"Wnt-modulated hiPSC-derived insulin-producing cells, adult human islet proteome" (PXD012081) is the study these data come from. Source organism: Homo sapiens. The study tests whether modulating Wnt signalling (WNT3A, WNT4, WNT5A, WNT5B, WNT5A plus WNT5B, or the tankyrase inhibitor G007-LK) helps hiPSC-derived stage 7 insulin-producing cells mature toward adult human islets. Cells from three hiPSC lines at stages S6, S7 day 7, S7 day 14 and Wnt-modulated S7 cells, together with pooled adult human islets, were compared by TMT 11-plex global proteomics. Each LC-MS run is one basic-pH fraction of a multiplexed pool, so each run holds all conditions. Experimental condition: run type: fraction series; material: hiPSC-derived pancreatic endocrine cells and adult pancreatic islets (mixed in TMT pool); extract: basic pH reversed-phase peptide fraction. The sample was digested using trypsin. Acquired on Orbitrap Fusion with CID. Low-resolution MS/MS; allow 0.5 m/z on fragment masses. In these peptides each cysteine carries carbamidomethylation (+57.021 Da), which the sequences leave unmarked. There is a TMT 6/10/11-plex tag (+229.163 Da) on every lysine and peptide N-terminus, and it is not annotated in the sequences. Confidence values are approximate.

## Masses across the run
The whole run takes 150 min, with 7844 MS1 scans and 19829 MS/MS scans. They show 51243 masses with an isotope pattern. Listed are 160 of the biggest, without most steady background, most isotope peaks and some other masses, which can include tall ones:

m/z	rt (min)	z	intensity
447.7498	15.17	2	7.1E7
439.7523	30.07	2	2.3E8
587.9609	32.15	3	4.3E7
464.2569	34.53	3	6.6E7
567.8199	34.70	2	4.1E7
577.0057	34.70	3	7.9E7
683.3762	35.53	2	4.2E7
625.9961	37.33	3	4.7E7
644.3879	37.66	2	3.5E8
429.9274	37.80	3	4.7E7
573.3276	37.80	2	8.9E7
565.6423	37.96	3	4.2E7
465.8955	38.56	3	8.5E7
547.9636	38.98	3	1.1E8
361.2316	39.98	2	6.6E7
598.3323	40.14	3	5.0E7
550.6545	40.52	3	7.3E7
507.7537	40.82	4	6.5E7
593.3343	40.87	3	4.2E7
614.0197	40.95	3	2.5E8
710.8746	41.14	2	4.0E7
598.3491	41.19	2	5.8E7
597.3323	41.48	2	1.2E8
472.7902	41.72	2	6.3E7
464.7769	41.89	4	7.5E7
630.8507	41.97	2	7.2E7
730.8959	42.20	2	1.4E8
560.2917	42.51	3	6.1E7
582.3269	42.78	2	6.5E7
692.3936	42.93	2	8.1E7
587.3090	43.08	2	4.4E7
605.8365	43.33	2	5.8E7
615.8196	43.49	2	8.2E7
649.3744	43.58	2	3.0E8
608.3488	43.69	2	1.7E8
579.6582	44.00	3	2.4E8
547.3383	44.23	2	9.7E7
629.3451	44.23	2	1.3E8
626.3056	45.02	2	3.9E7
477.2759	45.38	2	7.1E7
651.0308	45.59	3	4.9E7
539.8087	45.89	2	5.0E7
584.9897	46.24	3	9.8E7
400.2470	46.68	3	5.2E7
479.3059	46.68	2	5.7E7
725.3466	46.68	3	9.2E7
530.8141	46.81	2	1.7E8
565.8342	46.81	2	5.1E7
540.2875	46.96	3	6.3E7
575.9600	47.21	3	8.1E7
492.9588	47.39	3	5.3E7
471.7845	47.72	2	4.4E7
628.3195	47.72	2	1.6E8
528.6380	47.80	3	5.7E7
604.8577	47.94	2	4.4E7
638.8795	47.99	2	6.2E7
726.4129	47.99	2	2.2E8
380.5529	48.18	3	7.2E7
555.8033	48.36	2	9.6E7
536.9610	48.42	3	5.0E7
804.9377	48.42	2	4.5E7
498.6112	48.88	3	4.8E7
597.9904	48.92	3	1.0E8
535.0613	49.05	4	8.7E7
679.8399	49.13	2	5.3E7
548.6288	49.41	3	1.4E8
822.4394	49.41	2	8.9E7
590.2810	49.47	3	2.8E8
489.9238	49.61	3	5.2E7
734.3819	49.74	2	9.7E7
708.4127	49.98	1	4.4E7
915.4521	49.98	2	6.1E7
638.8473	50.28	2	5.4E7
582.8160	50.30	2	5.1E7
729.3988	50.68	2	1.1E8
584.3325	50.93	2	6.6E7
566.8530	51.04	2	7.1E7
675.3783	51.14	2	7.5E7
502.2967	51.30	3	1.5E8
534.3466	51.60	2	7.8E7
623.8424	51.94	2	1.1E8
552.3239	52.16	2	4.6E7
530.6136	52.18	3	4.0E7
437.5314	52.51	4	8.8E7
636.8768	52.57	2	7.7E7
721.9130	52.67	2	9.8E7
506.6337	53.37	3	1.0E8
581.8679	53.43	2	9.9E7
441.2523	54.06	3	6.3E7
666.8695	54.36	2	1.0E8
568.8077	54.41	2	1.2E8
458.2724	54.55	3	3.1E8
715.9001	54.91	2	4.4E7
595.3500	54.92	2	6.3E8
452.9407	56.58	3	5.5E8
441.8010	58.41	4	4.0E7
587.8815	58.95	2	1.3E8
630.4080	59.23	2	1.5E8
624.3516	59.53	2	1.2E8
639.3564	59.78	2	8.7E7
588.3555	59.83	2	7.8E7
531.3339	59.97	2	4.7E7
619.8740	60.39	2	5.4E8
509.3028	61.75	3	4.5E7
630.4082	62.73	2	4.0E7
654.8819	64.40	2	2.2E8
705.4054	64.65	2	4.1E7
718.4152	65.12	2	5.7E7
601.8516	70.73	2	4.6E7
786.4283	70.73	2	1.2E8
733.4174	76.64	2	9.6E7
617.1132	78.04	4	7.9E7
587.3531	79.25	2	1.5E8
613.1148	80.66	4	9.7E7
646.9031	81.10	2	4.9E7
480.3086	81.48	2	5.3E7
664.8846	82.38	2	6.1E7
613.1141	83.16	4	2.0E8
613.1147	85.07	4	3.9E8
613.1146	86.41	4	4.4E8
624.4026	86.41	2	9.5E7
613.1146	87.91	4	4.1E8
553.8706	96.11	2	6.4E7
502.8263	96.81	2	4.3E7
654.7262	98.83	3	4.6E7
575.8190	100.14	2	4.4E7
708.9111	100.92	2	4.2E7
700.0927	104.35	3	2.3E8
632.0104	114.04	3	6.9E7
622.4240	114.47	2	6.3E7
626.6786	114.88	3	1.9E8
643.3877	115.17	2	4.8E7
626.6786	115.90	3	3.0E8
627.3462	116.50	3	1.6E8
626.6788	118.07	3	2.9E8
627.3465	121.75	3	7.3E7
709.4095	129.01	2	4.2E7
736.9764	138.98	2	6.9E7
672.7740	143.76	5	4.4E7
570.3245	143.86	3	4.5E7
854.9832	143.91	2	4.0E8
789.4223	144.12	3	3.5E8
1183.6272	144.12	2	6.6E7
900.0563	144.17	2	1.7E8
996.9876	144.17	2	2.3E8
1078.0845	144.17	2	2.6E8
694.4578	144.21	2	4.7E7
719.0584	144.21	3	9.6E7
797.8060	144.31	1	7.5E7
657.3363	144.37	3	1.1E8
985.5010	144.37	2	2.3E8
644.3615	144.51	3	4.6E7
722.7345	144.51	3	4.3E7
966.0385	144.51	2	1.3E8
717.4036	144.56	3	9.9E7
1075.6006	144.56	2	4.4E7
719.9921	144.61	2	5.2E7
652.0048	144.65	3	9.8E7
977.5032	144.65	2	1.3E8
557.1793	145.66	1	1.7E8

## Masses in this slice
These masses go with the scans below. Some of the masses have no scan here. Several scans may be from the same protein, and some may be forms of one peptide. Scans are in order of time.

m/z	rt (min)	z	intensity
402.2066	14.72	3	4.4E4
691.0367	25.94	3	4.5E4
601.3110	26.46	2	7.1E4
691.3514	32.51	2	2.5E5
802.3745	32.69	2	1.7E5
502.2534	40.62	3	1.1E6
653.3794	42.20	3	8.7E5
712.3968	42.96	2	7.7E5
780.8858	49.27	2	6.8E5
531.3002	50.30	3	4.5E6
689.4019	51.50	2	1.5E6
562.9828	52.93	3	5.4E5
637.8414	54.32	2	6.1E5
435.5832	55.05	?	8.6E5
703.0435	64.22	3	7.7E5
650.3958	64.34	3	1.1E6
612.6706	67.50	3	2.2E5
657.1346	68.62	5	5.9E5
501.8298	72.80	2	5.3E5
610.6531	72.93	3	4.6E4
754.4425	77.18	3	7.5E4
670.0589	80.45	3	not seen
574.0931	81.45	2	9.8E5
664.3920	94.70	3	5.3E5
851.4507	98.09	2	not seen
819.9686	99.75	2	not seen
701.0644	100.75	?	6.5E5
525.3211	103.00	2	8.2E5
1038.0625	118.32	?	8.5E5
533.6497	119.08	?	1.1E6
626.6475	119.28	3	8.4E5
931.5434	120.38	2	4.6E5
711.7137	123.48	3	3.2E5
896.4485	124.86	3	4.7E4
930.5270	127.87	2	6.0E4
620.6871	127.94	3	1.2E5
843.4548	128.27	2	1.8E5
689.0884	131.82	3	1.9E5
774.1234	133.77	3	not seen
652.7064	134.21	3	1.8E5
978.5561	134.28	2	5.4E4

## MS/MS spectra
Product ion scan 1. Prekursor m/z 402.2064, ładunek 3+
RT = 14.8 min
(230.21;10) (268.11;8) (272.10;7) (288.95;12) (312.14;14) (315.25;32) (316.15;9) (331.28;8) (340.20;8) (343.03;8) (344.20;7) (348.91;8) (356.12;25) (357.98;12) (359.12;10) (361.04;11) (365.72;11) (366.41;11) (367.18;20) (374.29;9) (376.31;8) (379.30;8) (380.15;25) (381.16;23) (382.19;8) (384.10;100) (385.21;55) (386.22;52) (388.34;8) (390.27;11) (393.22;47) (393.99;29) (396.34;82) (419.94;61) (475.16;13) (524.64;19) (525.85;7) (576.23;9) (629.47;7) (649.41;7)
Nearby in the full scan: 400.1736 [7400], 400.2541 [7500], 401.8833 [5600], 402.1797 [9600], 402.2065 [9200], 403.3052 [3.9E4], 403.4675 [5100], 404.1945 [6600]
Peak labels: 288.95: y4^2+, 312.14: y2, 315.25: b3^2+, 365.72: b4^2+, 367.18: b1, 396.34: p-H2O^3+, 419.94: y6^2+, 475.16: y3, 576.23: y4, 629.47: b3
Sequence: HFDTYHR, probability 85%
Source protein: Plakophilin-2 (PKP2, Q99959)

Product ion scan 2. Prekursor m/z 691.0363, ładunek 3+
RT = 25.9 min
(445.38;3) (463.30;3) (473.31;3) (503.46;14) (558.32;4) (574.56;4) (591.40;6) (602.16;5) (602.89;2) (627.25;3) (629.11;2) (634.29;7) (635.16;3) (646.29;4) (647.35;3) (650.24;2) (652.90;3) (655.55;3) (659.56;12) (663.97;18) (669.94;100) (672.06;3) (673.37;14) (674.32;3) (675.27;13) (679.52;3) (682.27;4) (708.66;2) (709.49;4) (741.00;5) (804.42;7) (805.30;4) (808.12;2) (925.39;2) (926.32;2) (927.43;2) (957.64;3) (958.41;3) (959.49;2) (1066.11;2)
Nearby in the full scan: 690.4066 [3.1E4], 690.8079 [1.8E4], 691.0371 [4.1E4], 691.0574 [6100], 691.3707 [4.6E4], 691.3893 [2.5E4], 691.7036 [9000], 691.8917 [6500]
Peak labels: 445.38: y2-H2O, 463.30: y2, 503.46: b5^2+, 634.29: b7^2+, 673.37: y4-NH3, 741.00: b9^2+, 804.42: y5, 805.30: y5 isotope
Sequence: SKSEDM[+15.9949]DNVQSK, probability 99%
Source protein: Activating transcription factor 7-interacting protein 1 (ATF7IP, Q6VMQ6)

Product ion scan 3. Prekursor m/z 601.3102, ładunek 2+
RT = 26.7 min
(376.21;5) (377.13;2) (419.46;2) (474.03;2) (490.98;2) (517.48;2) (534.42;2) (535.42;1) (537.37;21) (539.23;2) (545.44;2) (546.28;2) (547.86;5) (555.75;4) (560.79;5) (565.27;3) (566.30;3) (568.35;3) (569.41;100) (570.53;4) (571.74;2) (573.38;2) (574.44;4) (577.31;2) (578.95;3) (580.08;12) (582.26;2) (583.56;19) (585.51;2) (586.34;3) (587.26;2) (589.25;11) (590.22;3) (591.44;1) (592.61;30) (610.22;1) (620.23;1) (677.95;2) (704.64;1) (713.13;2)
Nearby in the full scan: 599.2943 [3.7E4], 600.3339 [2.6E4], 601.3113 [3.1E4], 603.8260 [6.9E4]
Peak labels: none
Sequence: none found

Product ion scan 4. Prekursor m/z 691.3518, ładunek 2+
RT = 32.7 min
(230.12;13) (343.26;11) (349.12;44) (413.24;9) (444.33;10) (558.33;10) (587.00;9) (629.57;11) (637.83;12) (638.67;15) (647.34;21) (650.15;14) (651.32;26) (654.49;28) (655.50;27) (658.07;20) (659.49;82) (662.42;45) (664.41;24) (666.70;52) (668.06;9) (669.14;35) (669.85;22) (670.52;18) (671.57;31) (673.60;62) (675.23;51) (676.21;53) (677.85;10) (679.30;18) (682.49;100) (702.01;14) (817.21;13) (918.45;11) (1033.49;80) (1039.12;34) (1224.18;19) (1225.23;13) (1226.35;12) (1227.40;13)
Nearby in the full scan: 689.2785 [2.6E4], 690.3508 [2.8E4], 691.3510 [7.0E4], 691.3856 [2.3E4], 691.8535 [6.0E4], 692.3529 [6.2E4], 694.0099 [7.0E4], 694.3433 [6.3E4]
Peak labels: 343.26: b1, 349.12: y3, 444.33: b2, 558.33: b3, 679.30: y6-NH3, 682.49: p-H2O^2+, 817.21: b5, 918.45: b6, 1033.49: b7, 1039.12: y9
Sequence: ITNQMTDSSR, probability 99%
Source protein: Disheveled-associated activator of morphogenesis 1 (DAAM1, Q9Y4D1)

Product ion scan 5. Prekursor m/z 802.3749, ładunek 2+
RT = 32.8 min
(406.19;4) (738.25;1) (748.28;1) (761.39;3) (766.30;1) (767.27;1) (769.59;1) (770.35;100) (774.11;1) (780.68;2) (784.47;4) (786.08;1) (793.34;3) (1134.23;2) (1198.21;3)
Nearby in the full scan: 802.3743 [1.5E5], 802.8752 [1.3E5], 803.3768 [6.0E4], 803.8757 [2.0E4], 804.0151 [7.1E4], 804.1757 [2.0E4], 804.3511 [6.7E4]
Peak labels: 406.19: y3, 748.28: b5-H2O, 766.30: b5, 793.34: p-H2O^2+
Sequence: TGQYSGM[+15.9949]LDCAR, probability 60%
Source protein: Mitochondrial adenyl nucleotide antiporter SLC25A25 (SLC25A25, Q6KCM7), if the peptide is right

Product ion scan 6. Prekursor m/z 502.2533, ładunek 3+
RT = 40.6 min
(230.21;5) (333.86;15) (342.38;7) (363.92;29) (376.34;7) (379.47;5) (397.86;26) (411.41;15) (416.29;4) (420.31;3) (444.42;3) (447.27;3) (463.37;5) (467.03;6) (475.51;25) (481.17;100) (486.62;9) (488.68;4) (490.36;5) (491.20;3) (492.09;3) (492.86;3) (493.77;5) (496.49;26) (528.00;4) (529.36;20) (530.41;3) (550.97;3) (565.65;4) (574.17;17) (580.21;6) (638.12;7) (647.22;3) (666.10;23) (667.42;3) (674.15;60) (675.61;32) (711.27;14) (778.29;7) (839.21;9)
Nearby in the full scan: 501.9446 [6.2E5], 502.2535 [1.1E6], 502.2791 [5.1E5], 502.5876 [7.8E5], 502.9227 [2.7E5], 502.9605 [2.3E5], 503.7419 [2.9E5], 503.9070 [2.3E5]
Peak labels: 333.86: b4^2+, 363.92: y8^3+, 397.86: b5^2+, 416.29: b2, 420.31: y6^2+, 463.37: b6^2+, 488.68: y7^2+, 496.49: p-H2O^3+, 528.00: b7^2+, 529.36: b3, 530.41: b3 isotope, 580.21: y4, 666.10: b9^2+, 711.27: y5, 839.21: y6
Sequence: VSIHQMEM[+15.9949]ER, probability 99%
Source protein: DNA replication complex GINS protein SLD5 (GINS4, Q9BRT9)

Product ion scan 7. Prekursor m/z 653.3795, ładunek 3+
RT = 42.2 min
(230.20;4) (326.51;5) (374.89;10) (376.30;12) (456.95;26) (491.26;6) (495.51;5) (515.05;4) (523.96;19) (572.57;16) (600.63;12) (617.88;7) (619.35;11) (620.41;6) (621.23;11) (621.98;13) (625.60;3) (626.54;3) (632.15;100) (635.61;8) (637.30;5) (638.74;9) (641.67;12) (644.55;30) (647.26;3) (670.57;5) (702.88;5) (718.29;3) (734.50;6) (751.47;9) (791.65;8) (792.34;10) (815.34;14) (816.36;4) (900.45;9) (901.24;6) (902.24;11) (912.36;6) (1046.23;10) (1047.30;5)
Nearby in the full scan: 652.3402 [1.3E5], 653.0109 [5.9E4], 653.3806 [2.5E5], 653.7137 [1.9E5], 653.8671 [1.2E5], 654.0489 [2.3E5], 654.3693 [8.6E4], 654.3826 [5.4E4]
Peak labels: 374.89: b5^2+, 376.30: y1, 456.95: y6^2+ or b2, 491.26: y2, 495.51: b8^2+, 523.96: b9^2+, 572.57: b10^2+, 619.35: y3, 621.23: b11^2+, 647.26: p-H2O^3+, 670.57: b12^2+, 702.88: y12^2+, 718.29: y4, 734.50: b13^2+, 751.47: y13^2+, 792.34: b14^2+, 815.34: y5, 816.36: y5 isotope, 902.24: b7, 912.36: y6, 1046.23: b9, 1047.30: b9 isotope
Sequence: RAPPPPGSGPPVQDK, probability 99%
Source protein: Protein cordon-bleu (COBL, O75128)

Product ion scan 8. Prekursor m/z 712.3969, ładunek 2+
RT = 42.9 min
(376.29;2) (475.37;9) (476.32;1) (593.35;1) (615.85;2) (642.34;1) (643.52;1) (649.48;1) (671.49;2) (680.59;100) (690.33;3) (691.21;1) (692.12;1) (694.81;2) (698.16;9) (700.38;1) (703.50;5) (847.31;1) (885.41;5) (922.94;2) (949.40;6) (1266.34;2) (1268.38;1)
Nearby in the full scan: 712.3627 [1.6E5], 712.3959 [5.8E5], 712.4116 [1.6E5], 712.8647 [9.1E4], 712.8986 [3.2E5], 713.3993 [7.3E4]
Peak labels: 376.29: y1, 475.37: y2, 476.32: y2 isotope, 703.50: p-H2O^2+, 949.40: b6
Sequence: SLM[+15.9949]EQDVK, probability 65%
Source protein: Fermitin family homolog 2 (FERMT2, Q96AC1), if the peptide is right

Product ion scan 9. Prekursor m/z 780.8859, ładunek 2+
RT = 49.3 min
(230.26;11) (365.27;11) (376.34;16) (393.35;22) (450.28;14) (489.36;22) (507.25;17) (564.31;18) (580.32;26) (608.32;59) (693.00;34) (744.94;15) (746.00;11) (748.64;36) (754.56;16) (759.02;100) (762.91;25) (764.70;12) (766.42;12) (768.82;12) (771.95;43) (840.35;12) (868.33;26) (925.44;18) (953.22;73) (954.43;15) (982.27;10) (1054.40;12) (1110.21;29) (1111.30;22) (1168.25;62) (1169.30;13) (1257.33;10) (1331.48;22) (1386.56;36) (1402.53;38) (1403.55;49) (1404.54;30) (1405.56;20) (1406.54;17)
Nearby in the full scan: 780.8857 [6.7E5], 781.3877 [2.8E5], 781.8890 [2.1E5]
Peak labels: 365.27: a1, 393.35: b1, 450.28: b2, 489.36: b3-H2O, 507.25: b3, 580.32: a4, 608.32: b4, 693.00: y6, 771.95: p-H2O^2+, 840.35: a6, 868.33: b6, 925.44: b7, 953.22: y8, 982.27: b8, 1054.40: y9, 1110.21: b9, 1168.25: y11, 1169.30: y11 isotope, 1257.33: b10, 1386.56: b11
Sequence: YGGTPYGGQFER, probability 99%
Source protein: Nucleolar RNA helicase 2 (DDX21, Q9NR30)

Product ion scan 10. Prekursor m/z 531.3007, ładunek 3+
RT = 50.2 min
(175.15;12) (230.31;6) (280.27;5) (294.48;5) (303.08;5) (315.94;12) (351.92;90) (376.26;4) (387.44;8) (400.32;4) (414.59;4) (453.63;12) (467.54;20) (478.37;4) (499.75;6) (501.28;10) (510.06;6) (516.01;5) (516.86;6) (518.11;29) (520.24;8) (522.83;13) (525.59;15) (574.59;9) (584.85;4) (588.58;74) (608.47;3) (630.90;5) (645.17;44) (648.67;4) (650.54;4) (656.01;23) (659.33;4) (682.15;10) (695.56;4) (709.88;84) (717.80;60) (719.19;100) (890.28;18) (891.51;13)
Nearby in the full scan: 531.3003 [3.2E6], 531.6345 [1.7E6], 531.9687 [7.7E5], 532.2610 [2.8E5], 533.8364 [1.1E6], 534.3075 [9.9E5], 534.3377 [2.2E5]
Peak labels: 175.15: y1, 294.48: b1^2+, 351.92: b2^2+, 387.44: b3^2+, 467.54: b4^2+, 522.83: b5-H2O^2+, 525.59: p-H2O^3+, 588.58: b6^2+, 645.17: b7^2+, 659.33: y5, 709.88: b8^2+, 890.28: y7
Sequence: KDACELIER, probability 99%
Source protein: Translation machinery-associated protein 16 (TMA16, Q96EY4)

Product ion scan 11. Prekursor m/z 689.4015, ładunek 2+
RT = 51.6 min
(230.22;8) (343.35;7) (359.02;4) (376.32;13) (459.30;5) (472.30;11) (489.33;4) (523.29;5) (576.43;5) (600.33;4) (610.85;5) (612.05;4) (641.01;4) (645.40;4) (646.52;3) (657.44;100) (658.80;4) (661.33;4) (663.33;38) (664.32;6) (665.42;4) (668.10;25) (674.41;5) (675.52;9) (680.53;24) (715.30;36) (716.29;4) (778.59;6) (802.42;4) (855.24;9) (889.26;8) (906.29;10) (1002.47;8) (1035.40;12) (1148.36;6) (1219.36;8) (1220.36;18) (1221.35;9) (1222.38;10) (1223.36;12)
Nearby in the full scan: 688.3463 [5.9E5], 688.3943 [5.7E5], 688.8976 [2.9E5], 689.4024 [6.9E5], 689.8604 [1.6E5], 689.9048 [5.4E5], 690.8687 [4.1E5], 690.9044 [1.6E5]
Peak labels: 343.35: b1, 376.32: y1, 472.30: b2, 489.33: y2, 576.43: y3, 600.33: b3, 645.40: y4-H2O, 663.33: y4, 664.32: y4 isotope, 680.53: p-H2O^2+, 715.30: b4, 716.29: b4 isotope, 802.42: b5, 889.26: b6, 906.29: y6, 1002.47: b7, 1035.40: y7
Sequence: LEQDSSLK, probability 99%
Source protein: Putative ribosome-binding factor A, mitochondrial (RBFA, Q8N0V3)

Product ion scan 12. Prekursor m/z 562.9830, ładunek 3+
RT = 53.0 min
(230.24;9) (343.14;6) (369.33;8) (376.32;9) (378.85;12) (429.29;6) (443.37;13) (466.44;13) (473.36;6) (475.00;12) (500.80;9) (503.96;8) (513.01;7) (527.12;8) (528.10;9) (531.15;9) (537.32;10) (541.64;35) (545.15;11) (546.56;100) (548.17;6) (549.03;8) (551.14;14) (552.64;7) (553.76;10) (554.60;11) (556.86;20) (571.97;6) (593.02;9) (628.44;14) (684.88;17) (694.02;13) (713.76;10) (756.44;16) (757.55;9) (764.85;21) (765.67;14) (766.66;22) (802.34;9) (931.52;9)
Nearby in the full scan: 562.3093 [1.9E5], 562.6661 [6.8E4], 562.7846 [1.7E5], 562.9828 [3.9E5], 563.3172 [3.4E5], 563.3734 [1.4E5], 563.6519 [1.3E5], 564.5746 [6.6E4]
Peak labels: 378.85: b5^2+, 443.37: b6^2+, 466.44: y9^2+, 545.15: y5, 571.97: b9^2+, 628.44: b10^2+, 684.88: b11^2+ or y13-H2O^2+, 694.02: y13^2+, 713.76: b12^2+, 756.44: b5, 757.55: b5 isotope, 802.34: y8, 931.52: y9
Sequence: APSRDEGSLLLGSR, probability 99%
Source protein: Leucine-rich repeat-containing protein 41 (LRRC41, Q15345)

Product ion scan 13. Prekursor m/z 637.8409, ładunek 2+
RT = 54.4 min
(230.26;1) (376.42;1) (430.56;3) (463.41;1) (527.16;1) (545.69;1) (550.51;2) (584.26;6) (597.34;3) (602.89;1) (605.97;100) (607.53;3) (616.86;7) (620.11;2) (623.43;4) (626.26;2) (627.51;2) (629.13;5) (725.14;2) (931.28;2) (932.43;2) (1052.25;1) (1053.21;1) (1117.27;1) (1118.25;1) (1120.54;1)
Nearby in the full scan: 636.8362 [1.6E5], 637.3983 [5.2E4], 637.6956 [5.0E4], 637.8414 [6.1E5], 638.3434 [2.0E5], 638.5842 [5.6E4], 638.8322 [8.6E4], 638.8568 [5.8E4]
Peak labels: 430.56: y6^2+
Sequence: NAYM[+15.9949]LVYR, probability 90%
Source protein: Ubiquitin carboxyl-terminal hydrolase 48 (USP48, Q86UV5)

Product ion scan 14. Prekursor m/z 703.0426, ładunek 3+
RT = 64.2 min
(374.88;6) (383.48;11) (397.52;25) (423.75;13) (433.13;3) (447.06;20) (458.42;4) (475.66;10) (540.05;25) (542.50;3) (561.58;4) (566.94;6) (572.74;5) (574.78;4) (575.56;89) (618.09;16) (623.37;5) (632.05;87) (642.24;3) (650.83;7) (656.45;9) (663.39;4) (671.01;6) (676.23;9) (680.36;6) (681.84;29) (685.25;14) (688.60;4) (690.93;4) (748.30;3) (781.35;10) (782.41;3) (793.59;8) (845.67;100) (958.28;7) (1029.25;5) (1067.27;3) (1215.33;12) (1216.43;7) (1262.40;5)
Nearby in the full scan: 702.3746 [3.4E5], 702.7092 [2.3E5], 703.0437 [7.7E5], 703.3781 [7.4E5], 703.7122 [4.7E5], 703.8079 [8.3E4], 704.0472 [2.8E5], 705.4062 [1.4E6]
Peak labels: 374.88: y3, 397.52: b5^2+, 447.06: b6^2+, 475.66: b7^2+, 540.05: b8^2+, 575.56: b9^2+, 632.05: b10^2+, 680.36: b11^2+, 748.30: y6, 958.28: y8, 1029.25: y9, 1215.33: y11, 1216.43: y11 isotope, 1262.40: b10
Sequence: ALQNHVGEALPPEM[+15.9949]VTR, probability 99%
Source protein: MTOR-associated protein MEAK7 (MEAK7, Q6P9B6)

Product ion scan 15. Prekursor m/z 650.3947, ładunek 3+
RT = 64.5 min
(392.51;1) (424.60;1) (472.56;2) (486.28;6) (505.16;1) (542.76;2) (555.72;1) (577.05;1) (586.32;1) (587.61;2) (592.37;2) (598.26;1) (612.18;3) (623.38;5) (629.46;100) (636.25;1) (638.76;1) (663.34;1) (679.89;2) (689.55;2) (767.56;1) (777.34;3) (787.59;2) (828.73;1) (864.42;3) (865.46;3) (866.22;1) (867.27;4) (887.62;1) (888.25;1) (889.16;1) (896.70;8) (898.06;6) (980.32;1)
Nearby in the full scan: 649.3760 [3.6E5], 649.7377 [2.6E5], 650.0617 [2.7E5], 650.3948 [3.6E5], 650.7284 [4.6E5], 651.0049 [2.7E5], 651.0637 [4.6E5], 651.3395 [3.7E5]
Peak labels: 542.76: y8-H2O^2+
Sequence: M[+15.9949]IKPQTLASEK, probability 90%
Source protein: Peroxiredoxin-like 2A (PRXL2A, Q9BRX8)

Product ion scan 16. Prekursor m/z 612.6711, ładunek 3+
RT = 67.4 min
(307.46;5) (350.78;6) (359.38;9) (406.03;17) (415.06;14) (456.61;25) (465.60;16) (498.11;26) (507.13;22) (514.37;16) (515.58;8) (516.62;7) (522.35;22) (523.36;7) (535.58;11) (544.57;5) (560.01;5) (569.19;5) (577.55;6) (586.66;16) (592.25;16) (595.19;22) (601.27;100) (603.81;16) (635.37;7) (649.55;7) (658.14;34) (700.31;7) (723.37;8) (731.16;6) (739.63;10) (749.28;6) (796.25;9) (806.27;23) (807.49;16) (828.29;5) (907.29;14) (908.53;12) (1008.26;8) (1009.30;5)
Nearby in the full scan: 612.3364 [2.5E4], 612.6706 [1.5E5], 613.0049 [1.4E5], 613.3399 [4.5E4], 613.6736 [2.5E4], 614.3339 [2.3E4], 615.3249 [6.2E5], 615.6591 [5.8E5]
Peak labels: 350.78: b4^2+, 359.38: y3, 415.06: b5^2+, 465.60: b6^2+, 514.37: b2, 522.35: y4, 523.36: y4 isotope, 544.57: b8^2+, 592.25: b9-H2O^2+, 595.19: b3-H2O, 601.27: b9^2+, 635.37: y5, 658.14: b10^2+, 700.31: b4, 739.63: b11^2+, 749.28: y6, 796.25: b12^2+, 806.27: y7, 828.29: b5, 907.29: y8
Sequence: HFVSQTTGNLYIAR, probability 99%
Source protein: Contactin-2 (CNTN2, Q02246)

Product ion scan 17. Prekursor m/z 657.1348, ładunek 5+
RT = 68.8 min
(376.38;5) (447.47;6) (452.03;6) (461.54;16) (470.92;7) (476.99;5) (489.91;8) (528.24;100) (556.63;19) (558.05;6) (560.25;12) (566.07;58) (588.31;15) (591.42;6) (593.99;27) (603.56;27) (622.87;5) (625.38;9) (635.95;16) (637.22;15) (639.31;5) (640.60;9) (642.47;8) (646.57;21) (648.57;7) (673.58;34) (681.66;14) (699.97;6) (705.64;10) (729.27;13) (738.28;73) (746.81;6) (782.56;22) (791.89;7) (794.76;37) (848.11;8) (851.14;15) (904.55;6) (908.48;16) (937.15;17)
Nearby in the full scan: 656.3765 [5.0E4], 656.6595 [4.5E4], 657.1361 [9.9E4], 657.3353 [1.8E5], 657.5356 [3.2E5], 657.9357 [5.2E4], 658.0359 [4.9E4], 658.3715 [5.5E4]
Peak labels: none
Sequence: unidentified

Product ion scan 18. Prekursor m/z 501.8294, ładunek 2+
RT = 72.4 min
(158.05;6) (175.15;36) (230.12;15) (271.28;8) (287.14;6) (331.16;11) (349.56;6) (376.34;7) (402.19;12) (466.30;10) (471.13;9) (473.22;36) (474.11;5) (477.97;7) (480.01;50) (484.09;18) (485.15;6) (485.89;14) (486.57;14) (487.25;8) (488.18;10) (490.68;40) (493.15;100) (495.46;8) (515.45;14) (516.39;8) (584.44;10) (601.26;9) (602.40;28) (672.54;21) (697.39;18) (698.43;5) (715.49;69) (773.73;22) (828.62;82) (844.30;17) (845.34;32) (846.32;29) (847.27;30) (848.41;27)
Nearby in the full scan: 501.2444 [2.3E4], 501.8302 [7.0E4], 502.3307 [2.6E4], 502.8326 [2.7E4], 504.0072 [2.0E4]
Peak labels: 158.05: y1-NH3, 175.15: y1, 271.28: y2-NH3, 331.16: b1, 402.19: b2, 487.25: a3, 488.18: y4, 493.15: p-H2O^2+, 515.45: b3, 584.44: b4-H2O or y5-NH3, 601.26: y5, 602.40: b4, 672.54: y6, 697.39: b5-H2O, 698.43: b5-H2O isotope, 715.49: b5, 828.62: b6
Sequence: TAISLLR, probability 99%
Source protein: Plakophilin-2 (PKP2, Q99959)

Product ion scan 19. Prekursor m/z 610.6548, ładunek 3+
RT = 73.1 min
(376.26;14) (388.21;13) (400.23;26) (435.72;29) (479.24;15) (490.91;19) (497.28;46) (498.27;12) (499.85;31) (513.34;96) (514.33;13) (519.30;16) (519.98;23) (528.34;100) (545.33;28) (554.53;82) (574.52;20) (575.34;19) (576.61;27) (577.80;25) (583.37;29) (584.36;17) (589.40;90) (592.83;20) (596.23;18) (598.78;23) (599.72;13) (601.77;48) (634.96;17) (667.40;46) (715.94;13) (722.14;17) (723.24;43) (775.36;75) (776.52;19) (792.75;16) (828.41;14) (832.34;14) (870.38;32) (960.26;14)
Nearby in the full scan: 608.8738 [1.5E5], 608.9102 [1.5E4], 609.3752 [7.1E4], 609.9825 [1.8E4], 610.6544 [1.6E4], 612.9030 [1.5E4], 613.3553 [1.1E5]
Peak labels: 400.23: y4 or b2, 435.72: y8^2+, 479.24: y5-H2O, 497.28: y5, 498.27: y5 isotope, 499.85: y9^2+, 513.34: b3, 514.33: b3 isotope, 528.34: y10^2+, 545.33: b8-H2O^2+, 554.53: b8^2+, 667.40: b10^2+, 715.94: y13^2+ or b11^2+, 723.24: y7, 775.36: b5, 776.52: b5 isotope, 828.41: b14^2+, 870.38: y8
Sequence: VALVYGQM[+15.9949]N[-17.0265]EPPGAR, probability 75%
Source protein: ATP synthase F(1) complex subunit beta, mitochondrial (ATP5F1B, P06576), if the peptide is right

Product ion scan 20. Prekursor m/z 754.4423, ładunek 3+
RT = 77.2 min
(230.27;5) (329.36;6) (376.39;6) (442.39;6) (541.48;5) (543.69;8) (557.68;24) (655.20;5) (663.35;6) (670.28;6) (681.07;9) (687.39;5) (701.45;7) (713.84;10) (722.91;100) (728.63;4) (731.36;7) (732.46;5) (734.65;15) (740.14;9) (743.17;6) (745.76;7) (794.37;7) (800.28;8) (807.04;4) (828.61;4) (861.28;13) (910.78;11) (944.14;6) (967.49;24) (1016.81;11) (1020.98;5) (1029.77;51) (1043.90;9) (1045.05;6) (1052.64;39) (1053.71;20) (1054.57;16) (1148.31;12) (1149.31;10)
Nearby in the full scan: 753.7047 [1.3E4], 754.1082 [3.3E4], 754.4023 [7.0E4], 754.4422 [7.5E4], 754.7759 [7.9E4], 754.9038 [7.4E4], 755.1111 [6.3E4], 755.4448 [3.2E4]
Peak labels: 329.36: b1, 376.39: y1, 442.39: b2, 541.48: b3, 557.68: b6^2+, 655.20: b4, 663.35: y4, 734.65: b9^2+, 794.37: y5, 800.28: b10^2+, 828.61: b11^2+, 861.28: y11^2+, 910.78: y12^2+, 967.49: y13^2+, 1148.31: y8, 1149.31: y8 isotope
Sequence: VLVNTKPQEMGTEK, probability 99%
Source protein: tRNA dimethylallyltransferase (TRIT1, Q9H3H1)

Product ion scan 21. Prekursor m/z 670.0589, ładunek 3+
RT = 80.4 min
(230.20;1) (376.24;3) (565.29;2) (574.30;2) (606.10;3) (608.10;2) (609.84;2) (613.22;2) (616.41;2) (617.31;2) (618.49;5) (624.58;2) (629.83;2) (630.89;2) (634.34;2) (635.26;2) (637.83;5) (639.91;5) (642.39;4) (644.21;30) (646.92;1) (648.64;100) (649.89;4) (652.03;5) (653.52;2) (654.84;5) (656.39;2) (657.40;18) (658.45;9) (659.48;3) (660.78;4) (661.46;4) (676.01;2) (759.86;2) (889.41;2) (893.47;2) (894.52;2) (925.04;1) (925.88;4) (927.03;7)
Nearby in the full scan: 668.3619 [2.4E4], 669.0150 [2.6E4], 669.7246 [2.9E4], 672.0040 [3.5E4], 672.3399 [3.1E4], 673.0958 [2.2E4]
Peak labels: 376.24: y1, 618.49: b6^2+, 657.40: y4, 658.45: y4 isotope
Sequence: IM[+15.9949]VCEKDPALK selected as M+1, probability 70%
Source protein: Ciliary neurotrophic factor receptor subunit alpha (CNTFR, P26992), if the peptide is right

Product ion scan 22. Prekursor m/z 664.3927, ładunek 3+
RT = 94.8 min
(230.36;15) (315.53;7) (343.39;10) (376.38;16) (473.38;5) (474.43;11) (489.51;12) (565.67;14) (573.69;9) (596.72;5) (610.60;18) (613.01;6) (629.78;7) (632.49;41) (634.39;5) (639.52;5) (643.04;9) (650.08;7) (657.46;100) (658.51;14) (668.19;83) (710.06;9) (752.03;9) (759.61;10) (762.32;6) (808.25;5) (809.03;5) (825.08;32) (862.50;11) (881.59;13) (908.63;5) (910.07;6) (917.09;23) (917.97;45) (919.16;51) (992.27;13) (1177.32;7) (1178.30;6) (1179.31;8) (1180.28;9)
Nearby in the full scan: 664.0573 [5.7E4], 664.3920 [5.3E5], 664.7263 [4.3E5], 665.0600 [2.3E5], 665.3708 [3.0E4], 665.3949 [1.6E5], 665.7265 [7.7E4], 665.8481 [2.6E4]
Peak labels: 343.39: b1, 376.38: y1, 474.43: b2, 489.51: y2, 565.67: y6^2+, 610.60: b6^2+, 639.52: y4-H2O, 657.46: y4, 658.51: y4 isotope, 668.19: b7^2+, 710.06: y8^2+, 752.03: b9^2+, 759.61: y9^2+, 825.08: y10^2+, 862.50: b5
Sequence: IMVCEKDPALK, probability 99%
Source protein: Ciliary neurotrophic factor receptor subunit alpha (CNTFR, P26992)

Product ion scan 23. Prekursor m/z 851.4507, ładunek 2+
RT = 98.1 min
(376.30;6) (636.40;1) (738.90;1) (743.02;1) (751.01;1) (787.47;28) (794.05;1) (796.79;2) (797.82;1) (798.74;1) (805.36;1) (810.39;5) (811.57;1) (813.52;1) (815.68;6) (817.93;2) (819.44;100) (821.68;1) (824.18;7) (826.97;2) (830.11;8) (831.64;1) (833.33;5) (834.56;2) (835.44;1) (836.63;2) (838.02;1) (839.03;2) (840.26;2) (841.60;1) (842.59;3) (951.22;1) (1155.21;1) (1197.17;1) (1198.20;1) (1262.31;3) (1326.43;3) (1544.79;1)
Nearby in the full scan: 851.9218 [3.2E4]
Peak labels: 376.30: y1, 1326.43: b10
Sequence: M[+15.9949]GIGM[+15.9949]AEFLDK, probability 90%
Source protein: Squalene synthase (FDFT1, P37268)

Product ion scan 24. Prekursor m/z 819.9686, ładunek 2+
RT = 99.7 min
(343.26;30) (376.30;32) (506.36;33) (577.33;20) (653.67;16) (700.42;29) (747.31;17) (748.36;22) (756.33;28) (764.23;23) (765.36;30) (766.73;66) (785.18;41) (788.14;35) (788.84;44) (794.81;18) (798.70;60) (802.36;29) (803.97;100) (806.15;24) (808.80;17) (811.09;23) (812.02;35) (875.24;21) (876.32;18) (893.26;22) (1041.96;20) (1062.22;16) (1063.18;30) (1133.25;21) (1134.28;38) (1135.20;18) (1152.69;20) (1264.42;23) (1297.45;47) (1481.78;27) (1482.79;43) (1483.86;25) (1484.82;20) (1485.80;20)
Peak labels: 343.26: b1, 376.30: y1, 506.36: b2, 577.33: b3, 747.31: y4-NH3 or b5, 811.09: p-H2O^2+
Sequence: LYAGLQCVEK, probability 99%
Source protein: Pecanex-like protein 3 (PCNX3, Q9H6A9)

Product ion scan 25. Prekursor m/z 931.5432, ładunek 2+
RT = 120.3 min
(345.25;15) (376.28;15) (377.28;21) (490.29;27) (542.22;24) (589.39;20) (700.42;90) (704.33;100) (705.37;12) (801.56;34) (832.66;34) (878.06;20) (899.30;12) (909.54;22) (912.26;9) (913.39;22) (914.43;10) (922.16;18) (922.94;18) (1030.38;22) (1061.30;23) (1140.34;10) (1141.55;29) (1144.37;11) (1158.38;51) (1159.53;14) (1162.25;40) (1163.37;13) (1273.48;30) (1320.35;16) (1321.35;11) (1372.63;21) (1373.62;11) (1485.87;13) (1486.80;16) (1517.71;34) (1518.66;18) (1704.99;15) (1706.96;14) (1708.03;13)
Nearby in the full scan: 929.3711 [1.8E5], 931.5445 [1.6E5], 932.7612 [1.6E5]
Peak labels: 376.28: y1, 377.28: b1, 490.29: b2, 589.39: b3, 700.42: y4, 704.33: b4, 705.37: b4 isotope, 801.56: y5, 832.66: b5, 1030.38: y7, 1061.30: b7, 1141.55: y8-NH3, 1158.38: y8, 1159.53: y8 isotope, 1273.48: y9, 1372.63: y10, 1485.87: y11, 1486.80: b11
Sequence: FIVDQTQTPNLK, probability 99%
Source protein: CLIP-associating protein 1 (CLASP1, Q7Z460)

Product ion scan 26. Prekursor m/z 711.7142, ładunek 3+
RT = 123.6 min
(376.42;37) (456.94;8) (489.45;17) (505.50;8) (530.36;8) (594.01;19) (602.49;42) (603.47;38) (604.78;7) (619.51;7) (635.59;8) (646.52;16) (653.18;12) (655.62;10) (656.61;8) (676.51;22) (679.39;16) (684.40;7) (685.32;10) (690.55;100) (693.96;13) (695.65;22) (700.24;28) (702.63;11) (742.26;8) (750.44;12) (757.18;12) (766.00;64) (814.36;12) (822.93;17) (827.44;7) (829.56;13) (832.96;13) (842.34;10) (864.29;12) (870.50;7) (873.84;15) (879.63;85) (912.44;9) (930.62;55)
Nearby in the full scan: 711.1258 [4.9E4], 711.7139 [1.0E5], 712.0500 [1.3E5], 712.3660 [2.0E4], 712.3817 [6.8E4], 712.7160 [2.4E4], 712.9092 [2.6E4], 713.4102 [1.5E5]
Peak labels: 376.42: y1, 456.94: b7-H2O^2+, 489.45: y2, 505.50: b8-H2O^2+, 530.36: b3, 602.49: y8^2+, 635.59: b10^2+, 653.18: y9^2+, 742.26: b5, 750.44: y4, 757.18: b12-H2O^2+, 766.00: b12^2+, 822.93: b13^2+, 829.56: b6, 870.50: b14-H2O^2+, 879.63: b14^2+, 930.62: b7
Sequence: GQDPDSTPLENFNIK, probability 99%
Source protein: Disheveled-associated activator of morphogenesis 1 (DAAM1, Q9Y4D1)

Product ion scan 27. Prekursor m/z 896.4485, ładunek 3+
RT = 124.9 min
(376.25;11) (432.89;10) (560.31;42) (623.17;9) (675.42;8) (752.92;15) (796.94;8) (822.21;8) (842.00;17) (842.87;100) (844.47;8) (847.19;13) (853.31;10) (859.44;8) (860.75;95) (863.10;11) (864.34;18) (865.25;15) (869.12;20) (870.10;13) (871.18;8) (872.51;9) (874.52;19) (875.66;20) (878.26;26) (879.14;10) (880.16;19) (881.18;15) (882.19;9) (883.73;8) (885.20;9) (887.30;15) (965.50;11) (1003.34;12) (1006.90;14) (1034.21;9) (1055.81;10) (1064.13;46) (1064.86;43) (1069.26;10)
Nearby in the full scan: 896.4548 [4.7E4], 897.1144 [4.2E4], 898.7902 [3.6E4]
Peak labels: 376.25: y1, 432.89: b5^2+, 560.31: y3, 623.17: b9^2+, 675.42: y4, 752.92: b11^2+, 822.21: y5, 844.47: b13-H2O^2+, 853.31: b13^2+, 864.34: b5, 883.73: y13^2+, 965.50: y6-NH3, 1006.90: b15^2+, 1064.13: b16^2+
Sequence: YREAN[+0.9840]GLPIMESNCFDPSK, probability 90%
Source protein: NADH dehydrogenase [ubiquinone] 1 beta subcomplex subunit 11, mitochondrial (NDUFB11, Q9NX14)

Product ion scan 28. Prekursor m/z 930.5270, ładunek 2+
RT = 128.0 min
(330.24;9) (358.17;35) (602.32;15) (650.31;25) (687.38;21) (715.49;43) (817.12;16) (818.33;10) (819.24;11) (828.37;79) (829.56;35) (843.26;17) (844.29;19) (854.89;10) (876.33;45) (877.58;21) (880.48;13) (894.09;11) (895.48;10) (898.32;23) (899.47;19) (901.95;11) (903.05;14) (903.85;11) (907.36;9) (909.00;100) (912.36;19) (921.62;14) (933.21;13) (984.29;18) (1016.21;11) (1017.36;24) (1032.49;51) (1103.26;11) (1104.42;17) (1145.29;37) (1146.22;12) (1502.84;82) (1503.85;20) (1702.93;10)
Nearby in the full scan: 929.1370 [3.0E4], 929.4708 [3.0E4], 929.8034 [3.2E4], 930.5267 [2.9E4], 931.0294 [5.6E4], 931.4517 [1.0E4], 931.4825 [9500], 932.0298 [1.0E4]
Peak labels: 330.24: a1, 358.17: b1, 602.32: b3, 650.31: y4, 687.38: a4, 715.49: b4, 828.37: b5, 829.56: b5 isotope, 876.33: y6, 921.62: p-H2O^2+, 933.21: y7, 1032.49: y8, 1145.29: y9, 1146.22: y9 isotope, 1502.84: y12, 1503.85: y12 isotope
Sequence: QPFILVGPEGCGK, probability 99%
Source protein: Cytoplasmic dynein 2 heavy chain 1 (DYNC2H1, Q8NCM8)

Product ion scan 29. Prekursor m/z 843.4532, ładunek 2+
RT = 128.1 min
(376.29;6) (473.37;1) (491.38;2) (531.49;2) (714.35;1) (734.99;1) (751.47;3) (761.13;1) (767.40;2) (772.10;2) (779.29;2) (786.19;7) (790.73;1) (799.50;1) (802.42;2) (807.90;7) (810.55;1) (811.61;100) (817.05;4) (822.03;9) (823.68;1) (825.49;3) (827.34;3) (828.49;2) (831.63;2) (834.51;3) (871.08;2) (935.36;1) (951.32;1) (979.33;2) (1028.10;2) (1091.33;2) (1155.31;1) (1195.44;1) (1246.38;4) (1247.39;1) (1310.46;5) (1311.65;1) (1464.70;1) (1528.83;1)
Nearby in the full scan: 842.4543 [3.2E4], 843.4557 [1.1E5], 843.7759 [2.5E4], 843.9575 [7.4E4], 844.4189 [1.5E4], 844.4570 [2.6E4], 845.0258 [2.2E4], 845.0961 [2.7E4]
Peak labels: 376.29: y1, 531.49: b3, 751.47: y4, 834.51: p-H2O^2+, 1310.46: b10, 1311.65: b10 isotope
Sequence: MGIGM[+15.9949]AEFLDK, probability 80%; alternatively M[+15.9949]GIGMAEFLDK, probability 5%
Same sequence; the site is what is uncertain.
Source protein: Squalene synthase (FDFT1, P37268)

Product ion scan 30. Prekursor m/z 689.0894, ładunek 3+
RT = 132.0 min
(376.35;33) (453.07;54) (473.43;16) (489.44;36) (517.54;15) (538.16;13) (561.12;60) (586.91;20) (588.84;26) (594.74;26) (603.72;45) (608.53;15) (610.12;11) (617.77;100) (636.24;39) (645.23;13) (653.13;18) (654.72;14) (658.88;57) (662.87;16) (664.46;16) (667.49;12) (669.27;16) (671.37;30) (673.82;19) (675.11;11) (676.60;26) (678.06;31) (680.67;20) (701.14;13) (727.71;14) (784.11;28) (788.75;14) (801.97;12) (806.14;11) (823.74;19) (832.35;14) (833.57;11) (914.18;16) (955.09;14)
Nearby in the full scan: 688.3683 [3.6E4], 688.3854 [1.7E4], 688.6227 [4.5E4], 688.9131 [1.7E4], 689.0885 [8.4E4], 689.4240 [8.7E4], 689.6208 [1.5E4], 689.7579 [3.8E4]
Peak labels: 376.35: y1, 453.07: b4^2+, 473.43: y6^2+, 489.44: y2, 561.12: b6^2+, 608.53: b7-H2O^2+, 617.77: b7^2+, 667.49: y4-H2O
Sequence: TKTDESLFPVLK, probability 99%
Source protein: DNA excision repair protein ERCC-5 (ERCC5, P28715)

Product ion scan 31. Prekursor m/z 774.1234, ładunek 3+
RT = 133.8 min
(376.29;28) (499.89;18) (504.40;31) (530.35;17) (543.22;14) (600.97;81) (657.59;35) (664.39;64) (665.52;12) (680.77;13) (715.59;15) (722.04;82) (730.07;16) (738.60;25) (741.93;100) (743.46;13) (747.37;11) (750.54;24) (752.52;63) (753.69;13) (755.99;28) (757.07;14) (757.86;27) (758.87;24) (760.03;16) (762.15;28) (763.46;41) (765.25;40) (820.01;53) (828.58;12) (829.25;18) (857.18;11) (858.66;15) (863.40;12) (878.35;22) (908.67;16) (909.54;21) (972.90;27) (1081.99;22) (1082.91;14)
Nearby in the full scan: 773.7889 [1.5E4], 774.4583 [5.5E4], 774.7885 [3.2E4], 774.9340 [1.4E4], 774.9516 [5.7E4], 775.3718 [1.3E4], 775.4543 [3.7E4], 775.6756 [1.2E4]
Peak labels: 376.29: y1, 499.89: b5^2+, 504.40: y3 or y7^2+, 600.97: b7^2+, 657.59: b8^2+, 664.39: y4, 665.52: y4 isotope, 715.59: b2, 722.04: b9^2+, 763.46: b10-H2O^2+, 820.01: b11-H2O^2+, 829.25: b11^2+, 858.66: y14-H2O^2+, 878.35: y6
Sequence: KQALVSDLETICGAK, probability 95%
Source protein: Tripartite motif-containing protein 3 (TRIM3, O75382)

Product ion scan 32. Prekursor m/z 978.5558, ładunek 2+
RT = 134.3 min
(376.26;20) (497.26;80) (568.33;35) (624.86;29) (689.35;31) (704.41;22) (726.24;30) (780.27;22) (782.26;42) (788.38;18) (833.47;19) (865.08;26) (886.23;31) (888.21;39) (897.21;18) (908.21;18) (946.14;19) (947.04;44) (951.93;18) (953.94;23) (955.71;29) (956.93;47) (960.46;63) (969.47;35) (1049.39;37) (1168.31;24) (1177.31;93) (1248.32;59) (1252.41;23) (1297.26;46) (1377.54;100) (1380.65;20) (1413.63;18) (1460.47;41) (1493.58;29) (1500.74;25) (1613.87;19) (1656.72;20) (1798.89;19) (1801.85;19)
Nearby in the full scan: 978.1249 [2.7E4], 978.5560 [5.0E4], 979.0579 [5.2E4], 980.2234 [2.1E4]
Peak labels: 376.26: y1, 704.41: y4, 788.38: b6, 833.47: y5, 969.47: p-H2O^2+, 1168.31: y8, 1252.41: b10, 1380.65: b11, 1413.63: y11, 1500.74: y12, 1613.87: y13
Sequence: LLSSSASTFEQSIK, probability 90%
Source protein: Meckelin (TMEM67, Q5HYA8)

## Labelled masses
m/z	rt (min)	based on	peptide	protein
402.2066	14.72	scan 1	HFDTYHR	PKP2
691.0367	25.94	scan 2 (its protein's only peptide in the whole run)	SKSEDM[+15.9949]DNVQSK	ATF7IP (rests on one peptide)
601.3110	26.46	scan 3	not assigned	-
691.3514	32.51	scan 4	ITNQMTDSSR	DAAM1
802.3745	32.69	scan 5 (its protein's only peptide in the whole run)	TGQYSGM[+15.9949]LDCAR (uncertain)	SLC25A25, if the peptide is right (rests on one peptide)
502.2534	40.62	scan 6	VSIHQMEM[+15.9949]ER	GINS4
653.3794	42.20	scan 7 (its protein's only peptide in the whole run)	RAPPPPGSGPPVQDK	COBL (rests on one peptide)
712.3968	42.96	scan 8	SLM[+15.9949]EQDVK (uncertain)	FERMT2, if the peptide is right
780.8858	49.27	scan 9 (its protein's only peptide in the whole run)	YGGTPYGGQFER	DDX21 (rests on one peptide)
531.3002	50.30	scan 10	KDACELIER	TMA16
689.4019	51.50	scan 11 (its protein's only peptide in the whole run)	LEQDSSLK	RBFA (rests on one peptide)
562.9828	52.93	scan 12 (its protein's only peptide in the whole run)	APSRDEGSLLLGSR	LRRC41 (rests on one peptide)
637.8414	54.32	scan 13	NAYM[+15.9949]LVYR	USP48
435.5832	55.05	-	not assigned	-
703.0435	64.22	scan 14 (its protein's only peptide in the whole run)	ALQNHVGEALPPEM[+15.9949]VTR	MEAK7 (rests on one peptide)
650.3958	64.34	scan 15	M[+15.9949]IKPQTLASEK	PRXL2A
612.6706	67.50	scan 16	HFVSQTTGNLYIAR	CNTN2
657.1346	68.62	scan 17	not assigned	-
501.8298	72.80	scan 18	TAISLLR	PKP2
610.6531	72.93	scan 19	VALVYGQM[+15.9949]N[-17.0265]EPPGAR (uncertain)	ATP5F1B, if the peptide is right
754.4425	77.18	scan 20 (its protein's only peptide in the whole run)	VLVNTKPQEMGTEK	TRIT1 (rests on one peptide)
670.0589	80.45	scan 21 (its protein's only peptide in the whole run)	IM[+15.9949]VCEKDPALK selected as M+1 (uncertain)	CNTFR, if the peptide is right (rests on one peptide)
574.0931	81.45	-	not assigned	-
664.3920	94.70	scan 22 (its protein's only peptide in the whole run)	IMVCEKDPALK	CNTFR (rests on one peptide)
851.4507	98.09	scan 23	M[+15.9949]GIGM[+15.9949]AEFLDK	FDFT1
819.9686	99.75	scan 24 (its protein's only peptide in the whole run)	LYAGLQCVEK	PCNX3 (rests on one peptide)
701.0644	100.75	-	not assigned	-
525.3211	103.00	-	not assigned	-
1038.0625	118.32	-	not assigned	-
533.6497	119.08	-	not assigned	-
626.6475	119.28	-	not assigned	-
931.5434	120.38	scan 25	FIVDQTQTPNLK	CLASP1
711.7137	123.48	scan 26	GQDPDSTPLENFNIK	DAAM1
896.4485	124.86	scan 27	YREAN[+0.9840]GLPIMESNCFDPSK	NDUFB11
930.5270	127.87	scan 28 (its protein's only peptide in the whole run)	QPFILVGPEGCGK	DYNC2H1 (rests on one peptide)
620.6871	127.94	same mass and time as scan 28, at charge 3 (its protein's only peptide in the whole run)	QPFILVGPEGCGK	DYNC2H1 (rests on one peptide)
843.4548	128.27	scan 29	MGIGM[+15.9949]AEFLDK (site uncertain)	FDFT1
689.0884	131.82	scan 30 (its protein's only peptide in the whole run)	TKTDESLFPVLK	ERCC5 (rests on one peptide)
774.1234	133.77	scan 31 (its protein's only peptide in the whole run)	KQALVSDLETICGAK	TRIM3 (rests on one peptide)
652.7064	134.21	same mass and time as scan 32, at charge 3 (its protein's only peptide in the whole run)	LLSSSASTFEQSIK	TMEM67 (rests on one peptide)
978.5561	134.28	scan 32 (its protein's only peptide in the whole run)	LLSSSASTFEQSIK	TMEM67 (rests on one peptide)

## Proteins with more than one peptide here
- Scans 1 and 18: 2 peptides of Plakophilin-2 (PKP2, Q99959). These scans cover residues 213-219 and 748-754 of its 881 residues.
- Scans 4 and 26: 2 peptides of Disheveled-associated activator of morphogenesis 1 (DAAM1, Q9Y4D1). These scans cover residues 419-433 and 1060-1069 of its 1078 residues.